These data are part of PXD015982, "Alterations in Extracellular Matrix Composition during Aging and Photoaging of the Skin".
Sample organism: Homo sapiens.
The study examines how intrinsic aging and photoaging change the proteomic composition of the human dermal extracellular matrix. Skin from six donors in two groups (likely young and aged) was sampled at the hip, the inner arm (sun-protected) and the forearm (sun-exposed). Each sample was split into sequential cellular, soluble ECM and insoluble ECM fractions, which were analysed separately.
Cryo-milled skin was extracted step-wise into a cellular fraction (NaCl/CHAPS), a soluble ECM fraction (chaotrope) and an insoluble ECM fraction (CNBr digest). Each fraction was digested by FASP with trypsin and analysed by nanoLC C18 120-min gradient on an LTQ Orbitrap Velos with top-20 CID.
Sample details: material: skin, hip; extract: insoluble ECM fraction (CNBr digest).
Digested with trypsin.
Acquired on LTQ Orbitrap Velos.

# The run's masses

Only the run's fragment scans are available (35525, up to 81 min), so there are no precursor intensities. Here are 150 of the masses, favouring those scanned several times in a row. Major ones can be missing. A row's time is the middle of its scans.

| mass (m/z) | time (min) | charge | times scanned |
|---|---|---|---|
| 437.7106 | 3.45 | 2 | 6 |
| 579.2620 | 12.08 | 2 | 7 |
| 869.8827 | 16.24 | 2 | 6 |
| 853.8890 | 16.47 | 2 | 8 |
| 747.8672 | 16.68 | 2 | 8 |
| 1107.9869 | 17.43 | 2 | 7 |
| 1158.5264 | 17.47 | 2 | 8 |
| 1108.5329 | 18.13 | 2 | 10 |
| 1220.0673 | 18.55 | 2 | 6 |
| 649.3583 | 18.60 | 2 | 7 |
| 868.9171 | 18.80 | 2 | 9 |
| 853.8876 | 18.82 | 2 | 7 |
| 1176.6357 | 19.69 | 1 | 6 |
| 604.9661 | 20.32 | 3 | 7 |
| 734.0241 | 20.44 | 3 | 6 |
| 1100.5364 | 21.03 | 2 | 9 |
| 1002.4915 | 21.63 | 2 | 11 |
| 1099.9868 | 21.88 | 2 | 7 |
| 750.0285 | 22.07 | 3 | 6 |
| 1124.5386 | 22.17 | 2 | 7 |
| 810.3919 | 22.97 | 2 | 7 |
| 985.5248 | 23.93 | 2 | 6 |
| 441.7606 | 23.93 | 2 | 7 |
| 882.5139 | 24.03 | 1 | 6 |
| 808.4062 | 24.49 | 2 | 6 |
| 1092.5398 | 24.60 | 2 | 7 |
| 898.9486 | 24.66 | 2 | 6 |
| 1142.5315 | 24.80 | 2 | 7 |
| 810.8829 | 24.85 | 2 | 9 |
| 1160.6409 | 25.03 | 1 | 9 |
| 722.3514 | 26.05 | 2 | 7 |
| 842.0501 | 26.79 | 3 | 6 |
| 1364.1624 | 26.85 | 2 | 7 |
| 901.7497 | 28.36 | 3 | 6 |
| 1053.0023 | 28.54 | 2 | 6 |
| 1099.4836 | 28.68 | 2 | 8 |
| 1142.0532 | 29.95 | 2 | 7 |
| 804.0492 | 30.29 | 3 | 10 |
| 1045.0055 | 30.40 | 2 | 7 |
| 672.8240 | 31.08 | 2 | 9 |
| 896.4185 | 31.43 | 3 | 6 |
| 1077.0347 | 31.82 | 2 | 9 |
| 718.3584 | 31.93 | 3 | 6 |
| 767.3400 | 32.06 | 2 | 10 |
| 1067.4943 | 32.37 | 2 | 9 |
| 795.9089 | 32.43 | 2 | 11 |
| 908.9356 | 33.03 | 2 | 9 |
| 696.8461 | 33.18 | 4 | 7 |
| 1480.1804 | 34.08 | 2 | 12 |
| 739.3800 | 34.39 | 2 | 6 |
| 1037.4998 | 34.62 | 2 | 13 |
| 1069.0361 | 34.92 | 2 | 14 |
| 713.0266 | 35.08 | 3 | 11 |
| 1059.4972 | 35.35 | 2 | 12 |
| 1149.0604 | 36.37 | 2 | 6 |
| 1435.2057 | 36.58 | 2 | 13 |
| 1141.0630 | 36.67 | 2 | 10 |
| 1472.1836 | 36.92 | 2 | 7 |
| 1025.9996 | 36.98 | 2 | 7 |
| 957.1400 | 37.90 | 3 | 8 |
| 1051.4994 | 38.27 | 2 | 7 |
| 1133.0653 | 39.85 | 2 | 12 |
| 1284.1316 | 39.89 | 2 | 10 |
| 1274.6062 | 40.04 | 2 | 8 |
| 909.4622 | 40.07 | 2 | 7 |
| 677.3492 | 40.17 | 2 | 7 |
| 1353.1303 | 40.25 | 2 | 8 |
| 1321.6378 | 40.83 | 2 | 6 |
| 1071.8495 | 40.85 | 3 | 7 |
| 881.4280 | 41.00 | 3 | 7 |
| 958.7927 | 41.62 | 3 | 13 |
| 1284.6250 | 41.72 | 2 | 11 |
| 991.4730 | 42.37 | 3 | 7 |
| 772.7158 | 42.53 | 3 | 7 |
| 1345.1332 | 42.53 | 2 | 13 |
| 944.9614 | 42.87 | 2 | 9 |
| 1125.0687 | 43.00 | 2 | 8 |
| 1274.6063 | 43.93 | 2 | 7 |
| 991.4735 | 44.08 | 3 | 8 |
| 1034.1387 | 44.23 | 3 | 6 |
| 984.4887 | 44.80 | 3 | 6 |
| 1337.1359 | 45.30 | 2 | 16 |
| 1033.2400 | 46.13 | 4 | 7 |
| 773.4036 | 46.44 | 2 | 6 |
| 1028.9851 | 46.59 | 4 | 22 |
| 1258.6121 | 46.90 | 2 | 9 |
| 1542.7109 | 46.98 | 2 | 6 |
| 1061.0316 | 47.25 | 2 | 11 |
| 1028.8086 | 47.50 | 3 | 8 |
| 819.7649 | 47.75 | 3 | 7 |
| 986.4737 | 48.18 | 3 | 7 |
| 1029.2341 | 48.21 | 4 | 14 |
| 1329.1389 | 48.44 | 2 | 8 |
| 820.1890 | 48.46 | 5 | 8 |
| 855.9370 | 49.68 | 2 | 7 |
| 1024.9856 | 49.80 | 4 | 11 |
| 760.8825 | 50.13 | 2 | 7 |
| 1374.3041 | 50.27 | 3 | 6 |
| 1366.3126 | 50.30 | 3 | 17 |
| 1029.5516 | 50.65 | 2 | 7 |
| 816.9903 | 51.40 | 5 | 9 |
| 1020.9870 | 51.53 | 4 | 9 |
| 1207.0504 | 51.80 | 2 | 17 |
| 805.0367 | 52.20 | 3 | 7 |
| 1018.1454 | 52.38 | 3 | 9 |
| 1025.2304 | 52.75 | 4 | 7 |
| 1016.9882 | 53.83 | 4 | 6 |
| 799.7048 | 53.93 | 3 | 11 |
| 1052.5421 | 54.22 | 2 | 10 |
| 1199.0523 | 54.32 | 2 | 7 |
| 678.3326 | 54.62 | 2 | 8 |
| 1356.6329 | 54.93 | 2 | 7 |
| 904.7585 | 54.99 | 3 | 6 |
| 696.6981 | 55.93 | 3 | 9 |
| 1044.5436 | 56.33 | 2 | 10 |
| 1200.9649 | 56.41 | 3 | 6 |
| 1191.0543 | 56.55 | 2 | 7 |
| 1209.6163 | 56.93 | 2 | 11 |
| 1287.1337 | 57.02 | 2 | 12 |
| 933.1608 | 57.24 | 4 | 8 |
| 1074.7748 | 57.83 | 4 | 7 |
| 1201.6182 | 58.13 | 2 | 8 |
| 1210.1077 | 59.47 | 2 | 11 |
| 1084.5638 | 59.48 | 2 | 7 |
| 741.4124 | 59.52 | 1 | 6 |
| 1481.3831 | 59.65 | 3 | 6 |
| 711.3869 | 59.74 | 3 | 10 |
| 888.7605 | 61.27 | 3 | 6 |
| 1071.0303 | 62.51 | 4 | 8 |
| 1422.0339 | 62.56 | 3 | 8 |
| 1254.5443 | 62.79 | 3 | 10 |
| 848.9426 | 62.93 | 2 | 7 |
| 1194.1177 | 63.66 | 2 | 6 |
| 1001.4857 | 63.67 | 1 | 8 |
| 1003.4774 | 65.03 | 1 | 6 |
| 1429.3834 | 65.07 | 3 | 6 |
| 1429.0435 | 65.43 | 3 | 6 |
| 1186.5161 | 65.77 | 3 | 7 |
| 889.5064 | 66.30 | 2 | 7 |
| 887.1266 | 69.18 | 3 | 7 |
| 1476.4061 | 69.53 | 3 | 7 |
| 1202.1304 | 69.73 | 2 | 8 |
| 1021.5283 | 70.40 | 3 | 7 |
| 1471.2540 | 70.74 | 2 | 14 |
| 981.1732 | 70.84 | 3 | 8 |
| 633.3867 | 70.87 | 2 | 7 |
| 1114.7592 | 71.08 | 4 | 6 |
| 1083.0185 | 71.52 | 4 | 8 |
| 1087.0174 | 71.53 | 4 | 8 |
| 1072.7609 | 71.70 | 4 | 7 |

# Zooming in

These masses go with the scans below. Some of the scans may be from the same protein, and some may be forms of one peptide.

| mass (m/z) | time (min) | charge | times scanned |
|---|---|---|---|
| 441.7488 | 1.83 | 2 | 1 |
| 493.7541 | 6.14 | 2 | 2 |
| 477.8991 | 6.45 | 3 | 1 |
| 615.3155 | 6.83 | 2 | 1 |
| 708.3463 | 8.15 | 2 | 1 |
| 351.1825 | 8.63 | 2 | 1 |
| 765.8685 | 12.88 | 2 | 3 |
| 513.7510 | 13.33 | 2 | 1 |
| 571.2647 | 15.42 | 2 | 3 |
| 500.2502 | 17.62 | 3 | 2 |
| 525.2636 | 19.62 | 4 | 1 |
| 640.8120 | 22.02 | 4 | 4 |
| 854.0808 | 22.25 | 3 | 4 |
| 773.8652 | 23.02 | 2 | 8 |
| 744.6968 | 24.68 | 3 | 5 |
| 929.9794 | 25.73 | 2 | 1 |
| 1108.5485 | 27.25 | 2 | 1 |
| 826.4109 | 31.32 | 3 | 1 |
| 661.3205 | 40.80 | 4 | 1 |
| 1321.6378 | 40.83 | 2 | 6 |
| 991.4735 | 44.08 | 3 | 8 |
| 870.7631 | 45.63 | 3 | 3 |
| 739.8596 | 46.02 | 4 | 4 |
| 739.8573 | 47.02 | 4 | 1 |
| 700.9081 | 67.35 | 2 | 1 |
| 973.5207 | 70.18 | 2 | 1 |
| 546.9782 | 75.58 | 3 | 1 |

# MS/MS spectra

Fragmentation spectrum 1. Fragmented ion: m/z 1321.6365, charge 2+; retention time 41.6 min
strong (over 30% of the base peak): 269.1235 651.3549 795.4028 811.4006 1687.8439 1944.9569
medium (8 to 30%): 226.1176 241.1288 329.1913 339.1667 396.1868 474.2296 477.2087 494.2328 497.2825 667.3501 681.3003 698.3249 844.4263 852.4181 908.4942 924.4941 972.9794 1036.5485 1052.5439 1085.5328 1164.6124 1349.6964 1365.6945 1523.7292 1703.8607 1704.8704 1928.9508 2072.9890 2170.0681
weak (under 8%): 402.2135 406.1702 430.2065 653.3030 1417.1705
Peaks accounted for:
y3 +GPR: 329.19
y5 +PA: 497.28
y7 +PG: 651.35
y9 +GS: 795.40
y10 +I: 908.49
y12 +GA: 1036.55
y13 +Q: 1164.61
y15 +GQ: 1349.70
y19: 1687.84
y19++: 844.43
y22 +P(+15.99)GS: 1944.96
y22++: 972.98
y24 +GA: 2072.99
y25 +P: 2170.07
y25++: 1085.53
b8: 698.32
b8-NH3: 681.30
internal-PGA: 226.12
internal-PGN: 269.12
internal-PGAP(+15.99): 339.17
internal-PGAP(+15.99)G: 396.19
internal-PGNPGA: 494.23
Leading candidate: GFPGNPGAP(+15.99)GSP(+15.99)GPAGQQGAIGSPGPAGPR (confidence 35%)
Protein: Collagen alpha-1(III) chain (COL3A1, P02461), if the peptide is right

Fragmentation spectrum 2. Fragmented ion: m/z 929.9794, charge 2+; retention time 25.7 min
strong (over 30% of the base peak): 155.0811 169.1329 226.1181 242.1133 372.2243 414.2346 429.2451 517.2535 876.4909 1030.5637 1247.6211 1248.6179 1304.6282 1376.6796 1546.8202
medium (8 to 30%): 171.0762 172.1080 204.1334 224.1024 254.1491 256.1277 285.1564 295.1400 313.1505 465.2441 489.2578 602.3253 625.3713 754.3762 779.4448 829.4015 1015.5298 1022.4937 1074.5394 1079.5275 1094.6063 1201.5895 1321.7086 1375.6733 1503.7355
Peaks accounted for:
y2 +GK: 204.13
y4 +PA: 372.22
y5 +G: 429.25
y7 +PV: 625.37
y9 +PG: 779.44
y10 +P: 876.49
y12 +PG: 1030.56
y15 +PGH: 1321.71
y18 +PGA: 1546.82
b3 +SPG: 242.11
b4 +A: 313.15
b10: 829.40
b3-H2O: 224.10
b4-H2O: 295.14
a4: 285.16
internal-PG: 155.08
internal-PGA: 226.12
internal-GPV: 254.15
internal-PGAPGH: 517.25
Leading candidate: SPGAPGAPGHPGPPGPVGPAGK (confidence 90%)
Protein: Collagen alpha-1(III) chain (COL3A1, P02461)

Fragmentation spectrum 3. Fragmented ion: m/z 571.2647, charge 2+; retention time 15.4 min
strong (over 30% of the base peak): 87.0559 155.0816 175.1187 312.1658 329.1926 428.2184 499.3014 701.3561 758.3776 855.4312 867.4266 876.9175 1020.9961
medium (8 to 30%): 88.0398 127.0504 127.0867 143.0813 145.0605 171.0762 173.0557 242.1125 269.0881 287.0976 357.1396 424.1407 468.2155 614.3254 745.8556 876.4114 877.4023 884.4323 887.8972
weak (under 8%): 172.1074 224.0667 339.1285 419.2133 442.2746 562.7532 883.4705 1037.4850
Peaks accounted for:
y1 +R: 175.12
y3 +PG: 329.19
y4 +L: 442.27
y5 +G: 499.30
y6 +D: 614.33
y7 +S: 701.36
y8 +G: 758.38
y9 +P: 855.43
y9++: 428.22
b2 +DG: 173.06
b3 +N: 287.10
y3-NH3: 312.17
y9-H2O++: 419.21
b3-H2O: 269.09
b5-NH3: 424.14
a1: 88.04
a2: 145.06
precursor-NH3++: 562.75
internal-PG-CO: 127.09
internal-PG: 155.08
internal-PGS: 242.11
internal-PGSD: 357.14
imm N: 87.06
Leading candidate: DGNPGSDGLPGR (confidence 99%)
Protein: Collagen alpha-1(III) chain (COL3A1, P02461)

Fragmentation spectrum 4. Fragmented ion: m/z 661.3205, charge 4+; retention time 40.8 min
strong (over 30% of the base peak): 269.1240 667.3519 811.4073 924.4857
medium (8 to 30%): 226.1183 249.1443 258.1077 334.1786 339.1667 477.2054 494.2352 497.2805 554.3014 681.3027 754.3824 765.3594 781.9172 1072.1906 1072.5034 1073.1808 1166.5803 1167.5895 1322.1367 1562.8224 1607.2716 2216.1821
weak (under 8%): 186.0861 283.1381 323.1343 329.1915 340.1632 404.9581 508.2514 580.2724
Peaks accounted for:
y3 +GPR: 329.19
y5 +PA: 497.28
y5++: 249.14
y6 +G: 554.30
y7 +P(+15.99): 667.35
y7++: 334.18
y8 +S: 754.38
y9 +G: 811.41
y10 +I: 924.49
b8-NH3: 681.30
internal-GQ: 186.09
internal-PGA: 226.12
internal-P(+15.99)GS: 258.11
internal-PGN: 269.12
internal-GPAG: 283.14
internal-PGAP(+15.99): 339.17
internal-NPGA: 340.16
internal-PGNPGA: 494.24
internal-PGPAGQ: 508.25
Leading candidate: GFPGNPGAP(+15.99)GSPGPAGQQGAIGSP(+15.99)GPAGPR (confidence 15%); alternatively GFPGNPGAPGSP(+15.99)GPAGQQGAIGSP(+15.99)GPAGPR (confidence 15%)
Protein: Collagen alpha-1(III) chain (COL3A1, P02461), if the peptide is right

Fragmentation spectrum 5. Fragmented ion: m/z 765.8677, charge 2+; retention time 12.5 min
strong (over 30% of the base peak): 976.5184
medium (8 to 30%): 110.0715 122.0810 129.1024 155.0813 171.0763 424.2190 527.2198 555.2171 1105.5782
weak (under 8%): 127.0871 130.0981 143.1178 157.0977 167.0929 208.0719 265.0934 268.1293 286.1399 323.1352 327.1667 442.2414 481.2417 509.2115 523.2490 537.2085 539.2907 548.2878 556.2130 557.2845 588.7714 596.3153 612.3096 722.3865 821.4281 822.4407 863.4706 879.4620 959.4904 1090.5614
Peaks accounted for:
y4: 442.24
y5 +P: 539.29
y6 +G: 596.32
y9 +GPI: 863.47
y10 +P(+15.99): 976.52
y11++ +H: 557.28
b6: 555.22
y10-NH3: 959.49
b6-H2O: 537.21
a6: 527.22
internal-GP-CO: 127.09
internal-GP: 155.08
internal-P(+15.99)G: 171.08
internal-P(+15.99)GP: 268.13
imm H: 110.07
Leading candidate: DGTSGHP(+15.99)GPIGPP(+15.99)GPR (confidence 25%); alternatively DGTSGHPGP(+15.99)IGPP(+15.99)GPR (confidence 10%)
Protein: Collagen alpha-1(III) chain (COL3A1, P02461), if the peptide is right

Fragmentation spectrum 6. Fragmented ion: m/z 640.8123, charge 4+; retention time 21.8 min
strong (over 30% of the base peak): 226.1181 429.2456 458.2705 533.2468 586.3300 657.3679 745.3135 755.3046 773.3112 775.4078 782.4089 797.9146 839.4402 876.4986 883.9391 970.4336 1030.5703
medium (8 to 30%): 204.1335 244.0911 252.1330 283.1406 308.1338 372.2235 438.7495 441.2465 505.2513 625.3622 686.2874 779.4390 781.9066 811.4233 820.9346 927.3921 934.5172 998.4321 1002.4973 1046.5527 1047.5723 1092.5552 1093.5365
Peaks accounted for:
y2 +GK: 204.13
y4 +PA: 372.22
y5 +G: 429.25
y7 +PV: 625.36
y9 +PG: 779.44
y10 +P: 876.50
y10++: 438.75
y12 +PG: 1030.57
y18++: 781.91
b7: 686.29
b8 +S: 773.31
b10 +PG: 927.39
b11 +A: 998.43
b8-H2O: 755.30
a11: 970.43
internal-PGA: 226.12
internal-PGP: 252.13
internal-GAPG: 283.14
internal-P(+15.99)GH: 308.13
internal-PGAP(+15.99)GH: 533.25
y18++ isotope: 782.41
Leading candidate: GDRGENGSPGAPGAP(+15.99)GHPGPPGPVGPAGK (confidence 15%); alternatively GDRGENGSPGAP(+15.99)GAPGHPGPPGPVGPAGK (confidence 15%)
Protein: Collagen alpha-1(III) chain (COL3A1, P02461), if the peptide is right

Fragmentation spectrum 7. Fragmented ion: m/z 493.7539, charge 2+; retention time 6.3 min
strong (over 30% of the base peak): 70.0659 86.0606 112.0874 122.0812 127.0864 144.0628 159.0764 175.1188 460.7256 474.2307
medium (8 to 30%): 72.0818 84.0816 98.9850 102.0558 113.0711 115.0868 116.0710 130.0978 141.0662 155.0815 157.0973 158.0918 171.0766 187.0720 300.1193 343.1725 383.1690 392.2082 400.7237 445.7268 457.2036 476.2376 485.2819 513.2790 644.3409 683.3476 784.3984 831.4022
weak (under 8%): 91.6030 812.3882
Peaks accounted for:
y1 +R: 175.12
y6: 644.34
y7++ +R: 400.72
b2 +GE: 187.07
b3 +R: 343.17
b8: 812.39
y1-NH3: 158.09
y7-NH3++: 392.21
b4-NH3: 383.17
a2: 159.08
a8: 784.40
internal-GEP(+15.99): 300.12
imm P: 70.07
imm E: 102.06
imm R-NH3: 112.09
Leading candidate: GERGEP(+15.99)GIR (confidence 30%)
Protein: Collagen alpha-1(VII) chain (COL7A1, Q02388), if the peptide is right

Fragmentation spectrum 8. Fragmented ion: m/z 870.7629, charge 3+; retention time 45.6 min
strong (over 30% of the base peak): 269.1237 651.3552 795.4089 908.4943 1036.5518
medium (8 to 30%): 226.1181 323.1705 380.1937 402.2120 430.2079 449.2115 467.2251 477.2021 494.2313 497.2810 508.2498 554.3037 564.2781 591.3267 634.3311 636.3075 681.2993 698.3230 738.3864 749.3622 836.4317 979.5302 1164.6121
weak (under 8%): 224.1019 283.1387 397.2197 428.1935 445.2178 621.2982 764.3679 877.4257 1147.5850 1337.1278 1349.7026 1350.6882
Peaks accounted for:
y5: 497.28
y6 +G: 554.30
y7 +P: 651.36
y8 +S: 738.39
y9 +G: 795.41
y10 +I: 908.49
y11 +A: 979.53
y12 +G: 1036.55
y13 +Q: 1164.61
y15 +GQ: 1349.70
y19++: 836.43
b8: 698.32
y7-NH3: 634.33
y13-NH3: 1147.59
b8-NH3: 681.30
internal-PGA: 226.12
internal-PGN: 269.12
internal-GAPG: 283.14
internal-PGAP: 323.17
internal-PGAPG: 380.19
internal-PGAPGS: 467.23
internal-PGNPGA: 494.23
internal-PGPAGQ: 508.25
Leading candidate: GFPGNPGAPGSPGPAGQQGAIGSPGPAGPR (confidence 90%)
Protein: Collagen alpha-1(III) chain (COL3A1, P02461)

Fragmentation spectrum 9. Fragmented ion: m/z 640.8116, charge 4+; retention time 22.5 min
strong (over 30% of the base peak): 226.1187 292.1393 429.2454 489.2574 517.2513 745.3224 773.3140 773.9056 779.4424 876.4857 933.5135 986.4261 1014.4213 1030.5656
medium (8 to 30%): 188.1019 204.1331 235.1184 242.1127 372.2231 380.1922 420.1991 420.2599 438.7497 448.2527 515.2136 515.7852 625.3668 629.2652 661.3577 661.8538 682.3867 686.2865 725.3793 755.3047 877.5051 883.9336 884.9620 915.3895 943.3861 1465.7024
Compared with scan 2, the neutral mass is about 701.27 Da heavier. The peaks in common include that scan's y2, y4, y5, y7, y9, y10 and y12. Moved by the same mass: scan 2's b3 to 943.39 (b10 here), b4 to 1014.42 (b11 here).
Peaks accounted for:
y2 +GK: 204.13
y4 +PA: 372.22
y5 +G: 429.25
y7 +PV: 625.37
y8 +G: 682.39
y9 +P: 779.44
y10 +P: 876.49
y10++: 438.75
y11 +G: 933.51
y12 +P: 1030.57
y12++: 515.79
y15++ +PGH: 661.36
y17++ +GA: 725.38
y18++ +P: 773.91
b5: 515.21
b6 +N: 629.27
b7 +G: 686.29
b8 +S: 773.31
b10 +P(+15.99)G: 943.39
b11 +A: 1014.42
b8-H2O: 755.30
a8: 745.32
a10: 915.39
a11: 986.43
internal-GAP: 226.12
internal-HP: 235.12
internal-P(+15.99)GA: 242.11
internal-PGH: 292.14
internal-PGAPG: 380.19
internal-PPGPV: 448.25
internal-PGAPGH: 517.25
y15++ isotope: 661.85
Leading candidate: GDRGENGSP(+15.99)GAPGAPGHPGPPGPVGPAGK (confidence 75%)
Protein: Collagen alpha-1(III) chain (COL3A1, P02461), if the peptide is right

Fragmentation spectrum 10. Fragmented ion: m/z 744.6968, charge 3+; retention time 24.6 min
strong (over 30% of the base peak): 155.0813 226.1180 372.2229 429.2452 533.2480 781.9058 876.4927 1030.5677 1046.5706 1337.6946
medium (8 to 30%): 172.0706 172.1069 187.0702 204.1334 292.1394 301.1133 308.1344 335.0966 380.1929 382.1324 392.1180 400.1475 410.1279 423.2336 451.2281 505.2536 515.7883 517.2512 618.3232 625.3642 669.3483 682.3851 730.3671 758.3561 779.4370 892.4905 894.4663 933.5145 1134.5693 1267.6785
Compared with scan 2, the neutral mass is about 373.12 Da heavier. Shared peaks include scan 2's y2, y4, y5, y7, y9, y10 and y12.
Peaks accounted for:
y2 +GK: 204.13
y4 +PA: 372.22
y5 +G: 429.25
y7 +PV: 625.36
y8 +G: 682.39
y9 +P: 779.44
y10 +P: 876.49
y11 +G: 933.51
y12 +P: 1030.57
y12++: 515.79
y15 +P(+15.99)GH: 1337.69
y15++: 669.35
y18++ +PGA: 781.91
y21++ +PGA: 894.47
b2 +GE: 187.07
b3 +N: 301.11
internal-PG: 155.08
internal-NG: 172.07
internal-PGA: 226.12
internal-GHP: 292.14
internal-P(+15.99)GH: 308.13
internal-PGAPG: 380.19
internal-PGAPGA: 451.23
internal-PGAP(+15.99)GH: 533.25
Leading candidate: GENGSPGAPGAP(+15.99)GHPGPPGPVGPAGK (confidence 70%)
Protein: Collagen alpha-1(III) chain (COL3A1, P02461), if the peptide is right

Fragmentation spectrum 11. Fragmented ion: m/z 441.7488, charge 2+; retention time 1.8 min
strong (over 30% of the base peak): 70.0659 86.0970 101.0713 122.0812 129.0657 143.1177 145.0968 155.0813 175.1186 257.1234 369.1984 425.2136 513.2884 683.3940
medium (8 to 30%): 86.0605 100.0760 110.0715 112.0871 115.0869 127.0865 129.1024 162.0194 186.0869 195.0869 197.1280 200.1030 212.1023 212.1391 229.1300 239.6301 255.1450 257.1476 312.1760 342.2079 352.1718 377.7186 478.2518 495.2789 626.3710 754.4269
Peaks accounted for: no ion series assigned
Leading candidate: no confident match

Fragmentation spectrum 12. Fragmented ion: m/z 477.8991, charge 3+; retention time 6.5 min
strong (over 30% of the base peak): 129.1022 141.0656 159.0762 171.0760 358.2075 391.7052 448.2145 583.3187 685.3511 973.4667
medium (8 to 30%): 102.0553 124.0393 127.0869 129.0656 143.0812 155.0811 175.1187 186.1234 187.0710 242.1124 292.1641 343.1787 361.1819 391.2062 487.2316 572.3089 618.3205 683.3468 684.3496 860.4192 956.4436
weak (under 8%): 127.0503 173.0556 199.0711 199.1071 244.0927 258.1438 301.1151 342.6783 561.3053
Peaks accounted for:
y1 +R: 175.12
y3 +GE: 361.18
y4 +S: 448.21
y6 +GL: 618.32
y9 +GAN: 860.42
y10 +P(+15.99): 973.47
b2 +GE: 187.07
y10-NH3: 956.44
a2: 159.08
internal-P(+15.99)GA: 242.11
internal-GLS: 258.14
imm E: 102.06
Leading candidate: GESGKP(+15.99)GANGLSGER (confidence 90%)
Protein: Collagen alpha-1(III) chain (COL3A1, P02461)

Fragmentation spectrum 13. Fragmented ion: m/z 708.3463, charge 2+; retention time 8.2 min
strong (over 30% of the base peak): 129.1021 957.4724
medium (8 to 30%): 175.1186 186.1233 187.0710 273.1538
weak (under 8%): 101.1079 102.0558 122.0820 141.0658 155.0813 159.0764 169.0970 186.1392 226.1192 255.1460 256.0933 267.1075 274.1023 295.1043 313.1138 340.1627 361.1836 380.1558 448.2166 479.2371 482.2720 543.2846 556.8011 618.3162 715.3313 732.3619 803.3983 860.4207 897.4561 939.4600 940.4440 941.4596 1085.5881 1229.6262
Relative to scan 12, the neutral mass is about 16.00 Da lighter. Shared peaks include that scan's b2, y1, y3, y4, y6 and y9. Moved by the same mass: that scan's y10 to 957.47.
Peaks accounted for:
y1 +R: 175.12
y3 +GE: 361.18
y4 +S: 448.22
y6 +GL: 618.32
y7 +N: 732.36
y8 +A: 803.40
y9 +G: 860.42
y10 +P: 957.47
y10++: 479.24
y11++ +K: 543.28
y13 +SG: 1229.63
b2 +GE: 187.07
b3 +S: 274.10
y7-NH3: 715.33
y10-H2O: 939.46
y10-NH3: 940.44
b3-H2O: 256.09
b4-H2O: 313.11
a2: 159.08
internal-PG: 155.08
internal-GK: 186.12
internal-PGA: 226.12
internal-SGK-H2O: 255.15
internal-SGK: 273.15
internal-PGAN: 340.16
imm K: 101.11
imm E: 102.06
Leading candidate: GESGKPGANGLSGER (confidence 99%)
Protein: Collagen alpha-1(III) chain (COL3A1, P02461)

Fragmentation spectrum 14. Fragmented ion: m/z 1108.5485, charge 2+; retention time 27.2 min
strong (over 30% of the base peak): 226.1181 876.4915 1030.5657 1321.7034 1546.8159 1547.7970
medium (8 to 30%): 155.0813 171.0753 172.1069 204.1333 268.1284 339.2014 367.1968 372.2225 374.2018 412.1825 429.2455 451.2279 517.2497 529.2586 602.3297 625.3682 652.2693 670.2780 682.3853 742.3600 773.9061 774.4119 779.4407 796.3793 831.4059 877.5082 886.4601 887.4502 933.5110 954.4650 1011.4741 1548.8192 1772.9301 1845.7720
Compared with scan 2, the neutral mass is about 357.14 Da heavier. Shared peaks include that scan's y4, y5, y7, y9, y10, y12, y15 and y18. Moved by the same mass: scan 2's b4 to 670.28 (b8 here).
Peaks accounted for:
y2 +GK: 204.13
y4 +PA: 372.22
y5 +G: 429.25
y7 +PV: 625.37
y8 +G: 682.39
y9 +P: 779.44
y10 +P: 876.49
y11 +G: 933.51
y12 +P: 1030.57
y15 +PGH: 1321.70
y18 +PGA: 1546.82
y18++: 773.91
y21++ +PGA: 886.46
b8: 670.28
b8-H2O: 652.27
internal-PG: 155.08
internal-PGA: 226.12
internal-PGAPGA: 451.23
internal-PGAPGH: 517.25
y18++ isotope: 774.41
Leading candidate: GENGSPGAPGAPGHPGPPGPVGPAGK (confidence 90%)
Protein: Collagen alpha-1(III) chain (COL3A1, P02461)

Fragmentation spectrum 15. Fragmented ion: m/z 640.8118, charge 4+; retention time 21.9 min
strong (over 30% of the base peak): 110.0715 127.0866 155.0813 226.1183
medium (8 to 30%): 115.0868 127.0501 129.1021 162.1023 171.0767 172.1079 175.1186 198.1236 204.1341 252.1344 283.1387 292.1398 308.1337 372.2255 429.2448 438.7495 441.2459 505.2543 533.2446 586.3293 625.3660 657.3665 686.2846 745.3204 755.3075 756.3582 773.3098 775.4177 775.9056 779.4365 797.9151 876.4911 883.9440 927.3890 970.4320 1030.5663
Peaks accounted for:
y2 +GK: 204.13
y4 +PA: 372.23
y5 +G: 429.24
y7 +PV: 625.37
y9 +PG: 779.44
y10 +P: 876.49
y10++: 438.75
y12 +PG: 1030.57
b7: 686.28
b8 +S: 773.31
b10 +PG: 927.39
y1-H2O: 129.10
b8-H2O: 755.31
a8: 745.32
internal-PGA: 226.12
internal-PGP: 252.13
internal-GAPG: 283.14
internal-PGH: 292.14
internal-P(+15.99)GAPGH: 533.24
imm H: 110.07
Leading candidate: GDRGENGSPGAP(+15.99)GAPGHPGPPGPVGPAGK (confidence 20%); alternatively GDRGENGSPGAPGAP(+15.99)GHPGPPGPVGPAGK (confidence 20%)
Protein: Collagen alpha-1(III) chain (COL3A1, P02461), if the peptide is right

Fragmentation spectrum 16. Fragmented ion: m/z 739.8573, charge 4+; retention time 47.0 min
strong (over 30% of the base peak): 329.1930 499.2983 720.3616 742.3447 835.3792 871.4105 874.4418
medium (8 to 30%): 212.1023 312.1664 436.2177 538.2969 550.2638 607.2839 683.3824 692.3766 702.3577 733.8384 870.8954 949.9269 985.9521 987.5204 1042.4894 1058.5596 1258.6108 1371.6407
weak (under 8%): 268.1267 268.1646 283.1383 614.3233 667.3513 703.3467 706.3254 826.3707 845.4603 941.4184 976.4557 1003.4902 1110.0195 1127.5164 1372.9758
Peaks accounted for:
y3 +PGR: 329.19
y5 +GL: 499.30
y6 +D: 614.32
y9 +P(+15.99)GS: 871.41
y9++: 436.22
y11 +GN: 1042.49
y15++: 742.34
y17++ +GE: 835.38
y18++ +A: 870.90
y20++ +GT: 949.93
b3 +GPP(+15.99): 268.13
b6 +GPQ: 550.26
b7 +G: 607.28
b8 +L: 720.36
b10 +PG: 874.44
b11 +L: 987.52
b12 +A: 1058.56
y3-NH3: 312.17
y15-NH3++: 733.84
y17-H2O++: 826.37
y20-NH3++: 941.42
y21-H2O++: 976.46
y24-H2O++: 1110.02
b8-H2O: 702.36
b8-NH3: 703.35
internal-GLP: 268.16
internal-GPQ: 283.14
Leading candidate: GPP(+15.99)GPQGLPGLAGTAGEP(+15.99)GRDGNP(+15.99)GSDGLPGR (confidence 35%)
Protein: Collagen alpha-1(III) chain (COL3A1, P02461), if the peptide is right

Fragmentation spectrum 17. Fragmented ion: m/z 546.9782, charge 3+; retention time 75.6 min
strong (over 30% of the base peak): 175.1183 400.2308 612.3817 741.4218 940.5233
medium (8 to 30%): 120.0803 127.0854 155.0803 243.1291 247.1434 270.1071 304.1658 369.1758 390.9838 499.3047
Peaks accounted for:
y1 +R: 175.12
y3 +PQ: 400.23
y4 +V: 499.30
y5 +L: 612.38
y6 +E: 741.42
b2 +VF: 247.14
b3 +G: 304.17
internal-PDG: 270.11
internal-PDGV: 369.18
imm F: 120.08
Leading candidate: VFGIPDGVLELVPQR (confidence 99%)
Protein: Basement membrane-specific heparan sulfate proteoglycan core protein (HSPG2, P98160)

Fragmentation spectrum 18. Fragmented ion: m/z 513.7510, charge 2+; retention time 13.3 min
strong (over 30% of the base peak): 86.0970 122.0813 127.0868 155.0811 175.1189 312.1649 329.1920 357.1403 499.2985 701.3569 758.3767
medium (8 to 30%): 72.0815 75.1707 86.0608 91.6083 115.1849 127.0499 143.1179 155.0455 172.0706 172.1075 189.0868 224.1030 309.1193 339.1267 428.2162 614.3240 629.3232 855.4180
Against scan 3, this peptide measures about 115.03 Da lighter. Shared peaks include that scan's y1, y3, y5, y6, y7, y8, y9 and y9++. Moved by the same mass: that scan's b3 to 172.07 (b2 here).
Peaks accounted for:
y1 +R: 175.12
y3 +PG: 329.19
y5 +GL: 499.30
y6 +D: 614.32
y7 +S: 701.36
y8 +G: 758.38
y9 +P: 855.42
y9++: 428.22
b2 +GN: 172.07
y3-NH3: 312.16
b2-NH3: 155.05
b4-NH3: 309.12
internal-PG-CO: 127.09
internal-PG: 155.08
internal-PGSD: 357.14
imm L/I: 86.10
Leading candidate: GNPGSDGLPGR (confidence 99%)
Protein: Collagen alpha-1(III) chain (COL3A1, P02461)

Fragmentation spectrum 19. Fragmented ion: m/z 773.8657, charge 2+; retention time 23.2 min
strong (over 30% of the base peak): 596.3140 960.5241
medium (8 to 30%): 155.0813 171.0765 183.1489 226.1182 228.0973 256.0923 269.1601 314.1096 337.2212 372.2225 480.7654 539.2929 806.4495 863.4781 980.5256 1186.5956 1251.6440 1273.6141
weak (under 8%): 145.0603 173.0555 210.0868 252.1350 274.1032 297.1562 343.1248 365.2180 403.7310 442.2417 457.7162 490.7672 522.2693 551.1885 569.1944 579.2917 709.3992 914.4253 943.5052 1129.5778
Peaks accounted for:
y4: 442.24
y5 +P: 539.29
y6 +G: 596.31
y7 +I: 709.40
y8 +P: 806.45
y8++: 403.73
y9 +G: 863.48
y11 +H(+15.99)P(+15.99): 1129.58
y12 +G: 1186.60
y13 +S: 1273.61
b2 +DG: 173.06
b3 +T: 274.10
y5-NH3: 522.27
y6-NH3: 579.29
b3-H2O: 256.09
b4-H2O: 343.12
a2: 145.06
internal-GP: 155.08
internal-P(+15.99)G: 171.08
internal-PIGP: 365.22
Leading candidate: DGTSGH(+15.99)P(+15.99)GPIGPP(+15.99)GPR (confidence 70%)
Protein: Collagen alpha-1(III) chain (COL3A1, P02461), if the peptide is right

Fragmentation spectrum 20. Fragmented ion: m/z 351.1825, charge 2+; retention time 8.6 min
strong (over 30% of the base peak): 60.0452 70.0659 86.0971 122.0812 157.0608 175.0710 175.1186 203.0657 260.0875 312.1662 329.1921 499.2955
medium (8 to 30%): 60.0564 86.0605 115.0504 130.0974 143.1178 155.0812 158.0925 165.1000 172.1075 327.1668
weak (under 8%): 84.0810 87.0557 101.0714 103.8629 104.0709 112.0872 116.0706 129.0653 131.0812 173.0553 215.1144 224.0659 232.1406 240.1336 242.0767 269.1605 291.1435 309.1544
Against scan 18, this peptide measures about 325.14 Da lighter. Shared peaks include that scan's y1, y3 and y5.
Peaks accounted for:
y1 +R: 175.12
y2 +G: 232.14
y3 +P: 329.19
y5 +GL: 499.30
b2 +SD: 203.07
b3 +G: 260.09
y1-NH3: 158.09
y2-NH3: 215.11
y3-NH3: 312.17
b3-H2O: 242.08
a1: 60.05
a2: 175.07
internal-PG: 155.08
internal-DG: 173.06
imm P: 70.07
imm L/I: 86.10
imm R-NH3: 112.09
Leading candidate: SDGLPGR (confidence 95%)
Protein: Collagen alpha-1(III) chain (COL3A1, P02461)

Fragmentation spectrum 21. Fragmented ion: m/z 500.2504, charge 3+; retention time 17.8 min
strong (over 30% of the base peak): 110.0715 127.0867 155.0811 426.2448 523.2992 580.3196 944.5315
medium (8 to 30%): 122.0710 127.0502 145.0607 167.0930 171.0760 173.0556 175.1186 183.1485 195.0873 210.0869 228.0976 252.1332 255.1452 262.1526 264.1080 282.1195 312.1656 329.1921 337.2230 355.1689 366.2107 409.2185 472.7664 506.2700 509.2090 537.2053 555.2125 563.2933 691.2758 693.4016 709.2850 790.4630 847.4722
Peaks accounted for:
y1 +R: 175.12
y3 +GP: 329.19
y4 +P: 426.24
y5 +P: 523.30
y5++: 262.15
y6 +G: 580.32
y7 +I: 693.40
y8 +P: 790.46
y9 +G: 847.47
y10 +P: 944.53
y10++: 472.77
b2 +DG: 173.06
b6: 555.21
b8 +PG: 709.29
y2-NH3: 255.15
y3-NH3: 312.17
y4-NH3: 409.22
y5-NH3: 506.27
y6-NH3: 563.29
b6-H2O: 537.21
b8-H2O: 691.28
a2: 145.06
internal-PG-CO: 127.09
internal-PG: 155.08
internal-GH-CO: 167.09
internal-GH: 195.09
internal-PGP: 252.13
internal-SGH-H2O: 264.11
internal-SGH: 282.12
imm H: 110.07
Leading candidate: DGTSGHPGPIGPPGPR (confidence 99%)
Protein: Collagen alpha-1(III) chain (COL3A1, P02461)

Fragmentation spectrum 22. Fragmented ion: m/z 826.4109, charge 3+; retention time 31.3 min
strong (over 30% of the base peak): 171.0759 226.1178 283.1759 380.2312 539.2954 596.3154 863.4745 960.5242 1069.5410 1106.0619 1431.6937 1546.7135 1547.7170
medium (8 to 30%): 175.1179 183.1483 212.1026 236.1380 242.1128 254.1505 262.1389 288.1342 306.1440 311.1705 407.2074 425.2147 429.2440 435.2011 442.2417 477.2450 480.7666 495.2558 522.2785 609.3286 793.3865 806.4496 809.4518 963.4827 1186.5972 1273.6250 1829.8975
Peaks accounted for: no ion series assigned
Leading candidate: unknown

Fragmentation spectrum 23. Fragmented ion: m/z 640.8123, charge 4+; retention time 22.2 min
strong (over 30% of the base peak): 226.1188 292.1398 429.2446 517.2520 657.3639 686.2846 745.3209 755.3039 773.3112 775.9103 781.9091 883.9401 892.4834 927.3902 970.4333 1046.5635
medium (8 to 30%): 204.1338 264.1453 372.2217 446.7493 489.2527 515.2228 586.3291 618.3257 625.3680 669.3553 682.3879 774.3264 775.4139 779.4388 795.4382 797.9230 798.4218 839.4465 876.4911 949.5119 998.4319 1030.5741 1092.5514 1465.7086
Compared with scan 14, this peptide measures about 344.14 Da heavier. The peaks in common include scan 14's y2, y4, y5, y7 and y8.
Peaks accounted for:
y2 +GK: 204.13
y4 +PA: 372.22
y5 +G: 429.24
y7 +PV: 625.37
y8 +G: 682.39
y9 +P(+15.99): 795.44
y10 +P: 892.48
y10++: 446.75
y11 +G: 949.51
y12 +P: 1046.56
y15++ +PGH: 669.36
y17+++ +GA: 489.25
y18++ +P: 781.91
b5: 515.22
b7 +NG: 686.28
b8 +S: 773.31
b10 +PG: 927.39
b11 +A: 998.43
b8-H2O: 755.30
a8: 745.32
a11: 970.43
internal-PGA: 226.12
internal-PGH: 292.14
internal-PGAPGH: 517.25
Leading candidate: GDRGENGSPGAPGAPGHPGPP(+15.99)GPVGPAGK (confidence 70%)
Protein: Collagen alpha-1(III) chain (COL3A1, P02461), if the peptide is right

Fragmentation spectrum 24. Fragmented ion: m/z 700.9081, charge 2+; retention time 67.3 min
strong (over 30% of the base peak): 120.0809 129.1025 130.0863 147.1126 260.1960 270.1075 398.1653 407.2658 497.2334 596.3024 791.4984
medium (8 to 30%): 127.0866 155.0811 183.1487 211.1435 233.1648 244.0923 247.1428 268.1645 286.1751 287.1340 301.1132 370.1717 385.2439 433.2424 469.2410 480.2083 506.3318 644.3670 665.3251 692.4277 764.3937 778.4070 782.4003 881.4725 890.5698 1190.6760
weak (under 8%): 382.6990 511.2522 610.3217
Peaks accounted for:
y1 +K: 147.11
y2 +I: 260.20
y3 +F: 407.27
y4 +V: 506.33
y6 +SV: 692.43
y7 +V: 791.50
y8 +V: 890.57
y11 +GDQ: 1190.68
y12++ +P: 644.37
b2 +IP: 211.14
b3 +G: 268.16
b5 +DQ: 511.25
b6 +V: 610.32
y1-H2O: 129.10
y1-NH3: 130.09
b8-H2O: 778.41
a2: 183.15
internal-PG-CO: 127.09
internal-PG: 155.08
internal-DQ: 244.09
internal-VF: 247.14
internal-PGD: 270.11
internal-VVS: 286.18
internal-GDQ: 301.11
internal-VVSV: 385.24
internal-PGDQ: 398.17
internal-SVVF: 433.24
internal-PGDQV: 497.23
internal-PGDQVV: 596.30
imm F: 120.08
Leading candidate: IPGDQVVSVVFIK (confidence 99%)
Protein: Basement membrane-specific heparan sulfate proteoglycan core protein (HSPG2, P98160)

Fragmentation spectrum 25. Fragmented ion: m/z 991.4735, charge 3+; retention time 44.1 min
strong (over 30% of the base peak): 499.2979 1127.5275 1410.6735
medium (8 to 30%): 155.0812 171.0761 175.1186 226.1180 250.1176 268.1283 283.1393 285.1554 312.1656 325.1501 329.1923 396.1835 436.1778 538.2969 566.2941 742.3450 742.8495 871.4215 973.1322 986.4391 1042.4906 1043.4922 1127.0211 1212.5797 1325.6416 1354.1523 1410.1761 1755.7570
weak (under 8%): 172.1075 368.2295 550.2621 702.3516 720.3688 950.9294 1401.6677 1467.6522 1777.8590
Peaks accounted for:
y1 +R: 175.12
y3 +PG: 329.19
y5 +GL: 499.30
y9: 871.42
y11 +GN: 1042.49
y15++: 742.35
y24++: 1127.02
b2 +GP: 155.08
b3 +P(+15.99): 268.13
b4 +G: 325.15
b6 +PQ: 550.26
b8 +GL: 720.37
y3-NH3: 312.17
b3-H2O: 250.12
b8-H2O: 702.35
b25-H2O++: 1127.53
internal-P(+15.99)G: 171.08
internal-PQ: 226.12
internal-GPQ: 283.14
internal-P(+15.99)GPQGL: 566.29
y11 isotope: 1043.49
Leading candidate: GPP(+15.99)GPQGLP(+15.99)GLAGTAGEP(+15.99)GRDGNP(+15.99)GSDGLPGR (confidence 25%); alternatively GP(+15.99)PGPQGLP(+15.99)GLAGTAGEP(+15.99)GRDGNP(+15.99)GSDGLPGR (confidence 15%)
Protein: Collagen alpha-1(III) chain (COL3A1, P02461), if the peptide is right

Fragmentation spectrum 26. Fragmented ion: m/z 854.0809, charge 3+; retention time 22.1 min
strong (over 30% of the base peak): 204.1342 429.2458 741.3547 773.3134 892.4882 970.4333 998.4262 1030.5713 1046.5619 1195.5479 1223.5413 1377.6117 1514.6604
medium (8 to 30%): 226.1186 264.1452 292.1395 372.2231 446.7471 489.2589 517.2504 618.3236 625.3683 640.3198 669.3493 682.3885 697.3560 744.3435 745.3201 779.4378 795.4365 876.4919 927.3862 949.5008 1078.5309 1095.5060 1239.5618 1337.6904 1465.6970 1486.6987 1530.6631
Compared with scan 14, the neutral mass is about 344.14 Da heavier. Shared peaks include that scan's y2, y4, y5, y7 and y8.
Peaks accounted for:
y2 +GK: 204.13
y4 +PA: 372.22
y5 +G: 429.25
y7 +PV: 625.37
y8 +G: 682.39
y9 +P(+15.99): 795.44
y10 +P: 892.49
y10++: 446.75
y11 +G: 949.50
y12 +P: 1046.56
y15 +PGH: 1337.69
y15++: 669.35
b8: 773.31
b10 +PG: 927.39
b11 +A: 998.43
b14 +PGA: 1223.54
b16 +PG: 1377.61
b17 +H: 1514.66
a8: 745.32
a11: 970.43
a14: 1195.55
internal-PGA: 226.12
internal-PGH: 292.14
internal-PGAPGH: 517.25
Leading candidate: GDRGENGSPGAPGAPGHPGPP(+15.99)GPVGPAGK (confidence 70%)
Protein: Collagen alpha-1(III) chain (COL3A1, P02461), if the peptide is right

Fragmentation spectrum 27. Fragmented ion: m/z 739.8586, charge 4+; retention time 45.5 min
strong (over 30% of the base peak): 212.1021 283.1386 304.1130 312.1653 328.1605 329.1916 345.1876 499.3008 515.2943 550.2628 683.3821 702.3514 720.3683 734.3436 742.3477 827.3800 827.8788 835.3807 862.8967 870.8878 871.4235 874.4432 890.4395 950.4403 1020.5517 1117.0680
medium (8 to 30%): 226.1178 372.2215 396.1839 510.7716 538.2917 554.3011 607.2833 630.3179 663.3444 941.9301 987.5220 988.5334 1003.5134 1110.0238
Peaks accounted for:
y3 +P(+15.99)GR: 345.19
y5 +GL: 515.29
y6 +D: 630.32
y9 +PGS: 871.42
y15++: 734.34
y17++ +GE: 827.38
y18++ +A: 862.90
y20++ +GT: 941.93
b6: 550.26
b7 +G: 607.28
b8 +L: 720.37
b10 +P(+15.99)G: 890.44
b11 +L: 1003.51
y3-NH3: 328.16
y24-H2O++: 1110.02
b8-H2O: 702.35
internal-NP: 212.10
internal-PQ: 226.12
internal-GPQ: 283.14
internal-P(+15.99)GPQ: 396.18
y17++ isotope: 827.88
Leading candidate: GPP(+15.99)GPQGLP(+15.99)GLAGTAGEPGRDGNPGSDGLP(+15.99)GR (confidence 30%)
Protein: Collagen alpha-1(III) chain (COL3A1, P02461), if the peptide is right

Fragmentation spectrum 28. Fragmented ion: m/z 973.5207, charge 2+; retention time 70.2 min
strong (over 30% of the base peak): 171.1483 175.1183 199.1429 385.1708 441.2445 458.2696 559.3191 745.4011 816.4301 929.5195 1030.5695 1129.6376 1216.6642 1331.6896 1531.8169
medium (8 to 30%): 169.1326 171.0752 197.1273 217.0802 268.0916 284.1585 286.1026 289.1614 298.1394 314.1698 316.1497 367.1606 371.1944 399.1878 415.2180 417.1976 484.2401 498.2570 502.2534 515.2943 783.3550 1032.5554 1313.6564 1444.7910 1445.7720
Peaks accounted for:
y1 +R: 175.12
y4 +PVS: 458.27
y5 +T: 559.32
y6 +W: 745.40
y7 +A: 816.43
y8 +L: 929.52
y9 +T: 1030.57
y10 +V: 1129.64
y11 +S: 1216.66
y12 +D: 1331.69
y13 +I: 1444.79
y14 +S: 1531.82
b2 +VV: 199.14
b3 +D: 314.17
b4 +T: 415.22
b5 +S: 502.25
y4-NH3: 441.24
b5-H2O: 484.24
a2: 171.15
internal-PV-CO: 169.13
internal-PV: 197.13
internal-DT: 217.08
internal-PVS: 284.16
internal-VDT-H2O: 298.14
internal-VDT: 316.15
internal-DTSI: 417.20
Leading candidate: VVDTSIDSVTLAWTPVSR (confidence 90%)
Protein: Collagen alpha-1(VII) chain (COL7A1, Q02388)

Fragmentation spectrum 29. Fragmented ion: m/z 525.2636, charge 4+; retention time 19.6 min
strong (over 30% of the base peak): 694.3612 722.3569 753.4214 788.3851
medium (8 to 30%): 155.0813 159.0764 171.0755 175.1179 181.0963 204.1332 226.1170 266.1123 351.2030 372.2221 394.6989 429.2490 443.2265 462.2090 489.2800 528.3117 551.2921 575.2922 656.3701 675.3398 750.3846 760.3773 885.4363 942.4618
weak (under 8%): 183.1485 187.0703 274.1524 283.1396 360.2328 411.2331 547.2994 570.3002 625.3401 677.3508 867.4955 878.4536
Peaks accounted for:
y1 +R: 175.12
y3 +GK: 360.23
y4 +E: 489.28
y6 +GE: 675.34
y7 +P(+15.99): 788.39
y7++: 394.70
y8 +P: 885.44
y8++: 443.23
y9 +G: 942.46
b2 +GE: 187.07
a2: 159.08
internal-QGP: 283.14
internal-P(+15.99)GPHG: 462.21
internal-P(+15.99)GPHGI: 575.29
Leading candidate: GEP(+15.99)GPHGIQGPIGPP(+15.99)GEEGKR (confidence 30%)
Protein: Collagen alpha-2(V) chain (COL5A2, P05997), if the peptide is right

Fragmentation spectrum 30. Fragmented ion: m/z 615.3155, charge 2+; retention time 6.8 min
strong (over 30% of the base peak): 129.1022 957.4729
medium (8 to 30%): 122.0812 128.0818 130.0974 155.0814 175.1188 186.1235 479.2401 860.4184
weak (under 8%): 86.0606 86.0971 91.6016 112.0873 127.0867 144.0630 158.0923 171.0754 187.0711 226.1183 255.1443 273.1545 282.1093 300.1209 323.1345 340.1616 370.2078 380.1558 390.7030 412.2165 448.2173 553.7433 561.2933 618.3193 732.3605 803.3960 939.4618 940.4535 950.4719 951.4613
Relative to scan 13, this peptide measures about 186.06 Da lighter. Recurring here: scan 13's y1, y4, y6, y7, y8, y9, y10 and y10++.
Peaks accounted for:
y1 +R: 175.12
y4 +SGE: 448.22
y5 +L: 561.29
y6 +G: 618.32
y7 +N: 732.36
y8 +A: 803.40
y9 +G: 860.42
y10 +P: 957.47
y10++: 479.24
b3 +SGK: 273.15
b4 +P: 370.21
y1-NH3: 158.09
y10-H2O: 939.46
y10-NH3: 940.45
b3-H2O: 255.14
internal-PGA: 226.12
internal-PGAN: 340.16
imm L/I: 86.10
imm R-NH3: 112.09
Leading candidate: SGKPGANGLSGER (confidence 99%)
Protein: Collagen alpha-1(III) chain (COL3A1, P02461)

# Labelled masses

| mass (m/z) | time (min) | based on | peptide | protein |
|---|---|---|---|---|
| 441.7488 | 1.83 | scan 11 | no label | - |
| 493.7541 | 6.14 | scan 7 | GERGEP(+15.99)GIR (only a guess) | COL7A1, if the peptide is right |
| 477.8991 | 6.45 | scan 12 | GESGKP(+15.99)GANGLSGER | COL3A1 |
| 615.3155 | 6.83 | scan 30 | SGKPGANGLSGER | COL3A1 |
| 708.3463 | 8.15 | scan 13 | GESGKPGANGLSGER | COL3A1 |
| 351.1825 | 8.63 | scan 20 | SDGLPGR | COL3A1 |
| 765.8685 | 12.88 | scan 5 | DGTSGHP(+15.99)GPIGPP(+15.99)GPR (only a guess) | COL3A1, if the peptide is right |
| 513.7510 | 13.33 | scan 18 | GNPGSDGLPGR | COL3A1 |
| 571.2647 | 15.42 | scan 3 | DGNPGSDGLPGR | COL3A1 |
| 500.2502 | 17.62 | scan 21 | DGTSGHPGPIGPPGPR | COL3A1 |
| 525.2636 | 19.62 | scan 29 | GEP(+15.99)GPHGIQGPIGPP(+15.99)GEEGKR (only a guess) | COL5A2, if the peptide is right |
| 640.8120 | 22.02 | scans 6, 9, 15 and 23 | GDRGENGSP(+15.99)GAPGAPGHPGPPGPVGPAGK (uncertain) | COL3A1, if the peptide is right |
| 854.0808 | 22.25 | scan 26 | GDRGENGSPGAPGAPGHPGPP(+15.99)GPVGPAGK (uncertain) | COL3A1, if the peptide is right |
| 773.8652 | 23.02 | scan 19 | DGTSGH(+15.99)P(+15.99)GPIGPP(+15.99)GPR (uncertain) | COL3A1, if the peptide is right |
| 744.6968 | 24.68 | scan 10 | GENGSPGAPGAP(+15.99)GHPGPPGPVGPAGK (uncertain) | COL3A1, if the peptide is right |
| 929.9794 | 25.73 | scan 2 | SPGAPGAPGHPGPPGPVGPAGK | COL3A1 |
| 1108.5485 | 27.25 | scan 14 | GENGSPGAPGAPGHPGPPGPVGPAGK | COL3A1 |
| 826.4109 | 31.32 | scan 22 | no label | - |
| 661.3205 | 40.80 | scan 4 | GFPGNPGAP(+15.99)GSPGPAGQQGAIGSP(+15.99)GPAGPR (only a guess) | COL3A1, if the peptide is right |
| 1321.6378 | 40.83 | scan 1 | GFPGNPGAP(+15.99)GSP(+15.99)GPAGQQGAIGSPGPAGPR (only a guess) | COL3A1, if the peptide is right |
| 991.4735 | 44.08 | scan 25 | GPP(+15.99)GPQGLP(+15.99)GLAGTAGEP(+15.99)GRDGNP(+15.99)GSDGLPGR (only a guess) | COL3A1, if the peptide is right |
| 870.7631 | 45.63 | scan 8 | GFPGNPGAPGSPGPAGQQGAIGSPGPAGPR | COL3A1 |
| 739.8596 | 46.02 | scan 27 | GPP(+15.99)GPQGLP(+15.99)GLAGTAGEPGRDGNPGSDGLP(+15.99)GR (only a guess) | COL3A1, if the peptide is right |
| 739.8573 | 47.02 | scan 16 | GPP(+15.99)GPQGLPGLAGTAGEP(+15.99)GRDGNP(+15.99)GSDGLPGR (only a guess) | COL3A1, if the peptide is right |
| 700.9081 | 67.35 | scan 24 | IPGDQVVSVVFIK | HSPG2 |
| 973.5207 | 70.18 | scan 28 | VVDTSIDSVTLAWTPVSR | COL7A1 |
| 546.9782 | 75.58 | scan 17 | VFGIPDGVLELVPQR | HSPG2 |

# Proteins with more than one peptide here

- Scans 2, 3, 8, 12, 13, 14, 18, 20, 21 and 30: 9 peptides of Collagen alpha-1(III) chain (COL3A1, P02461). These scans cover residues 978-992, 1013-1024, 1035-1060, 1110-1139 and 1151-1166 of its 1466 residues. Scans 1, 4, 5, 6, 9, 10, 15, 16, 19, 23, 25, 26 and 27 may belong here too.
- Scans 17 and 24: 2 peptides of Basement membrane-specific heparan sulfate proteoglycan core protein (HSPG2, P98160). These scans cover residues 126-138 and 488-502 of its 4391 residues.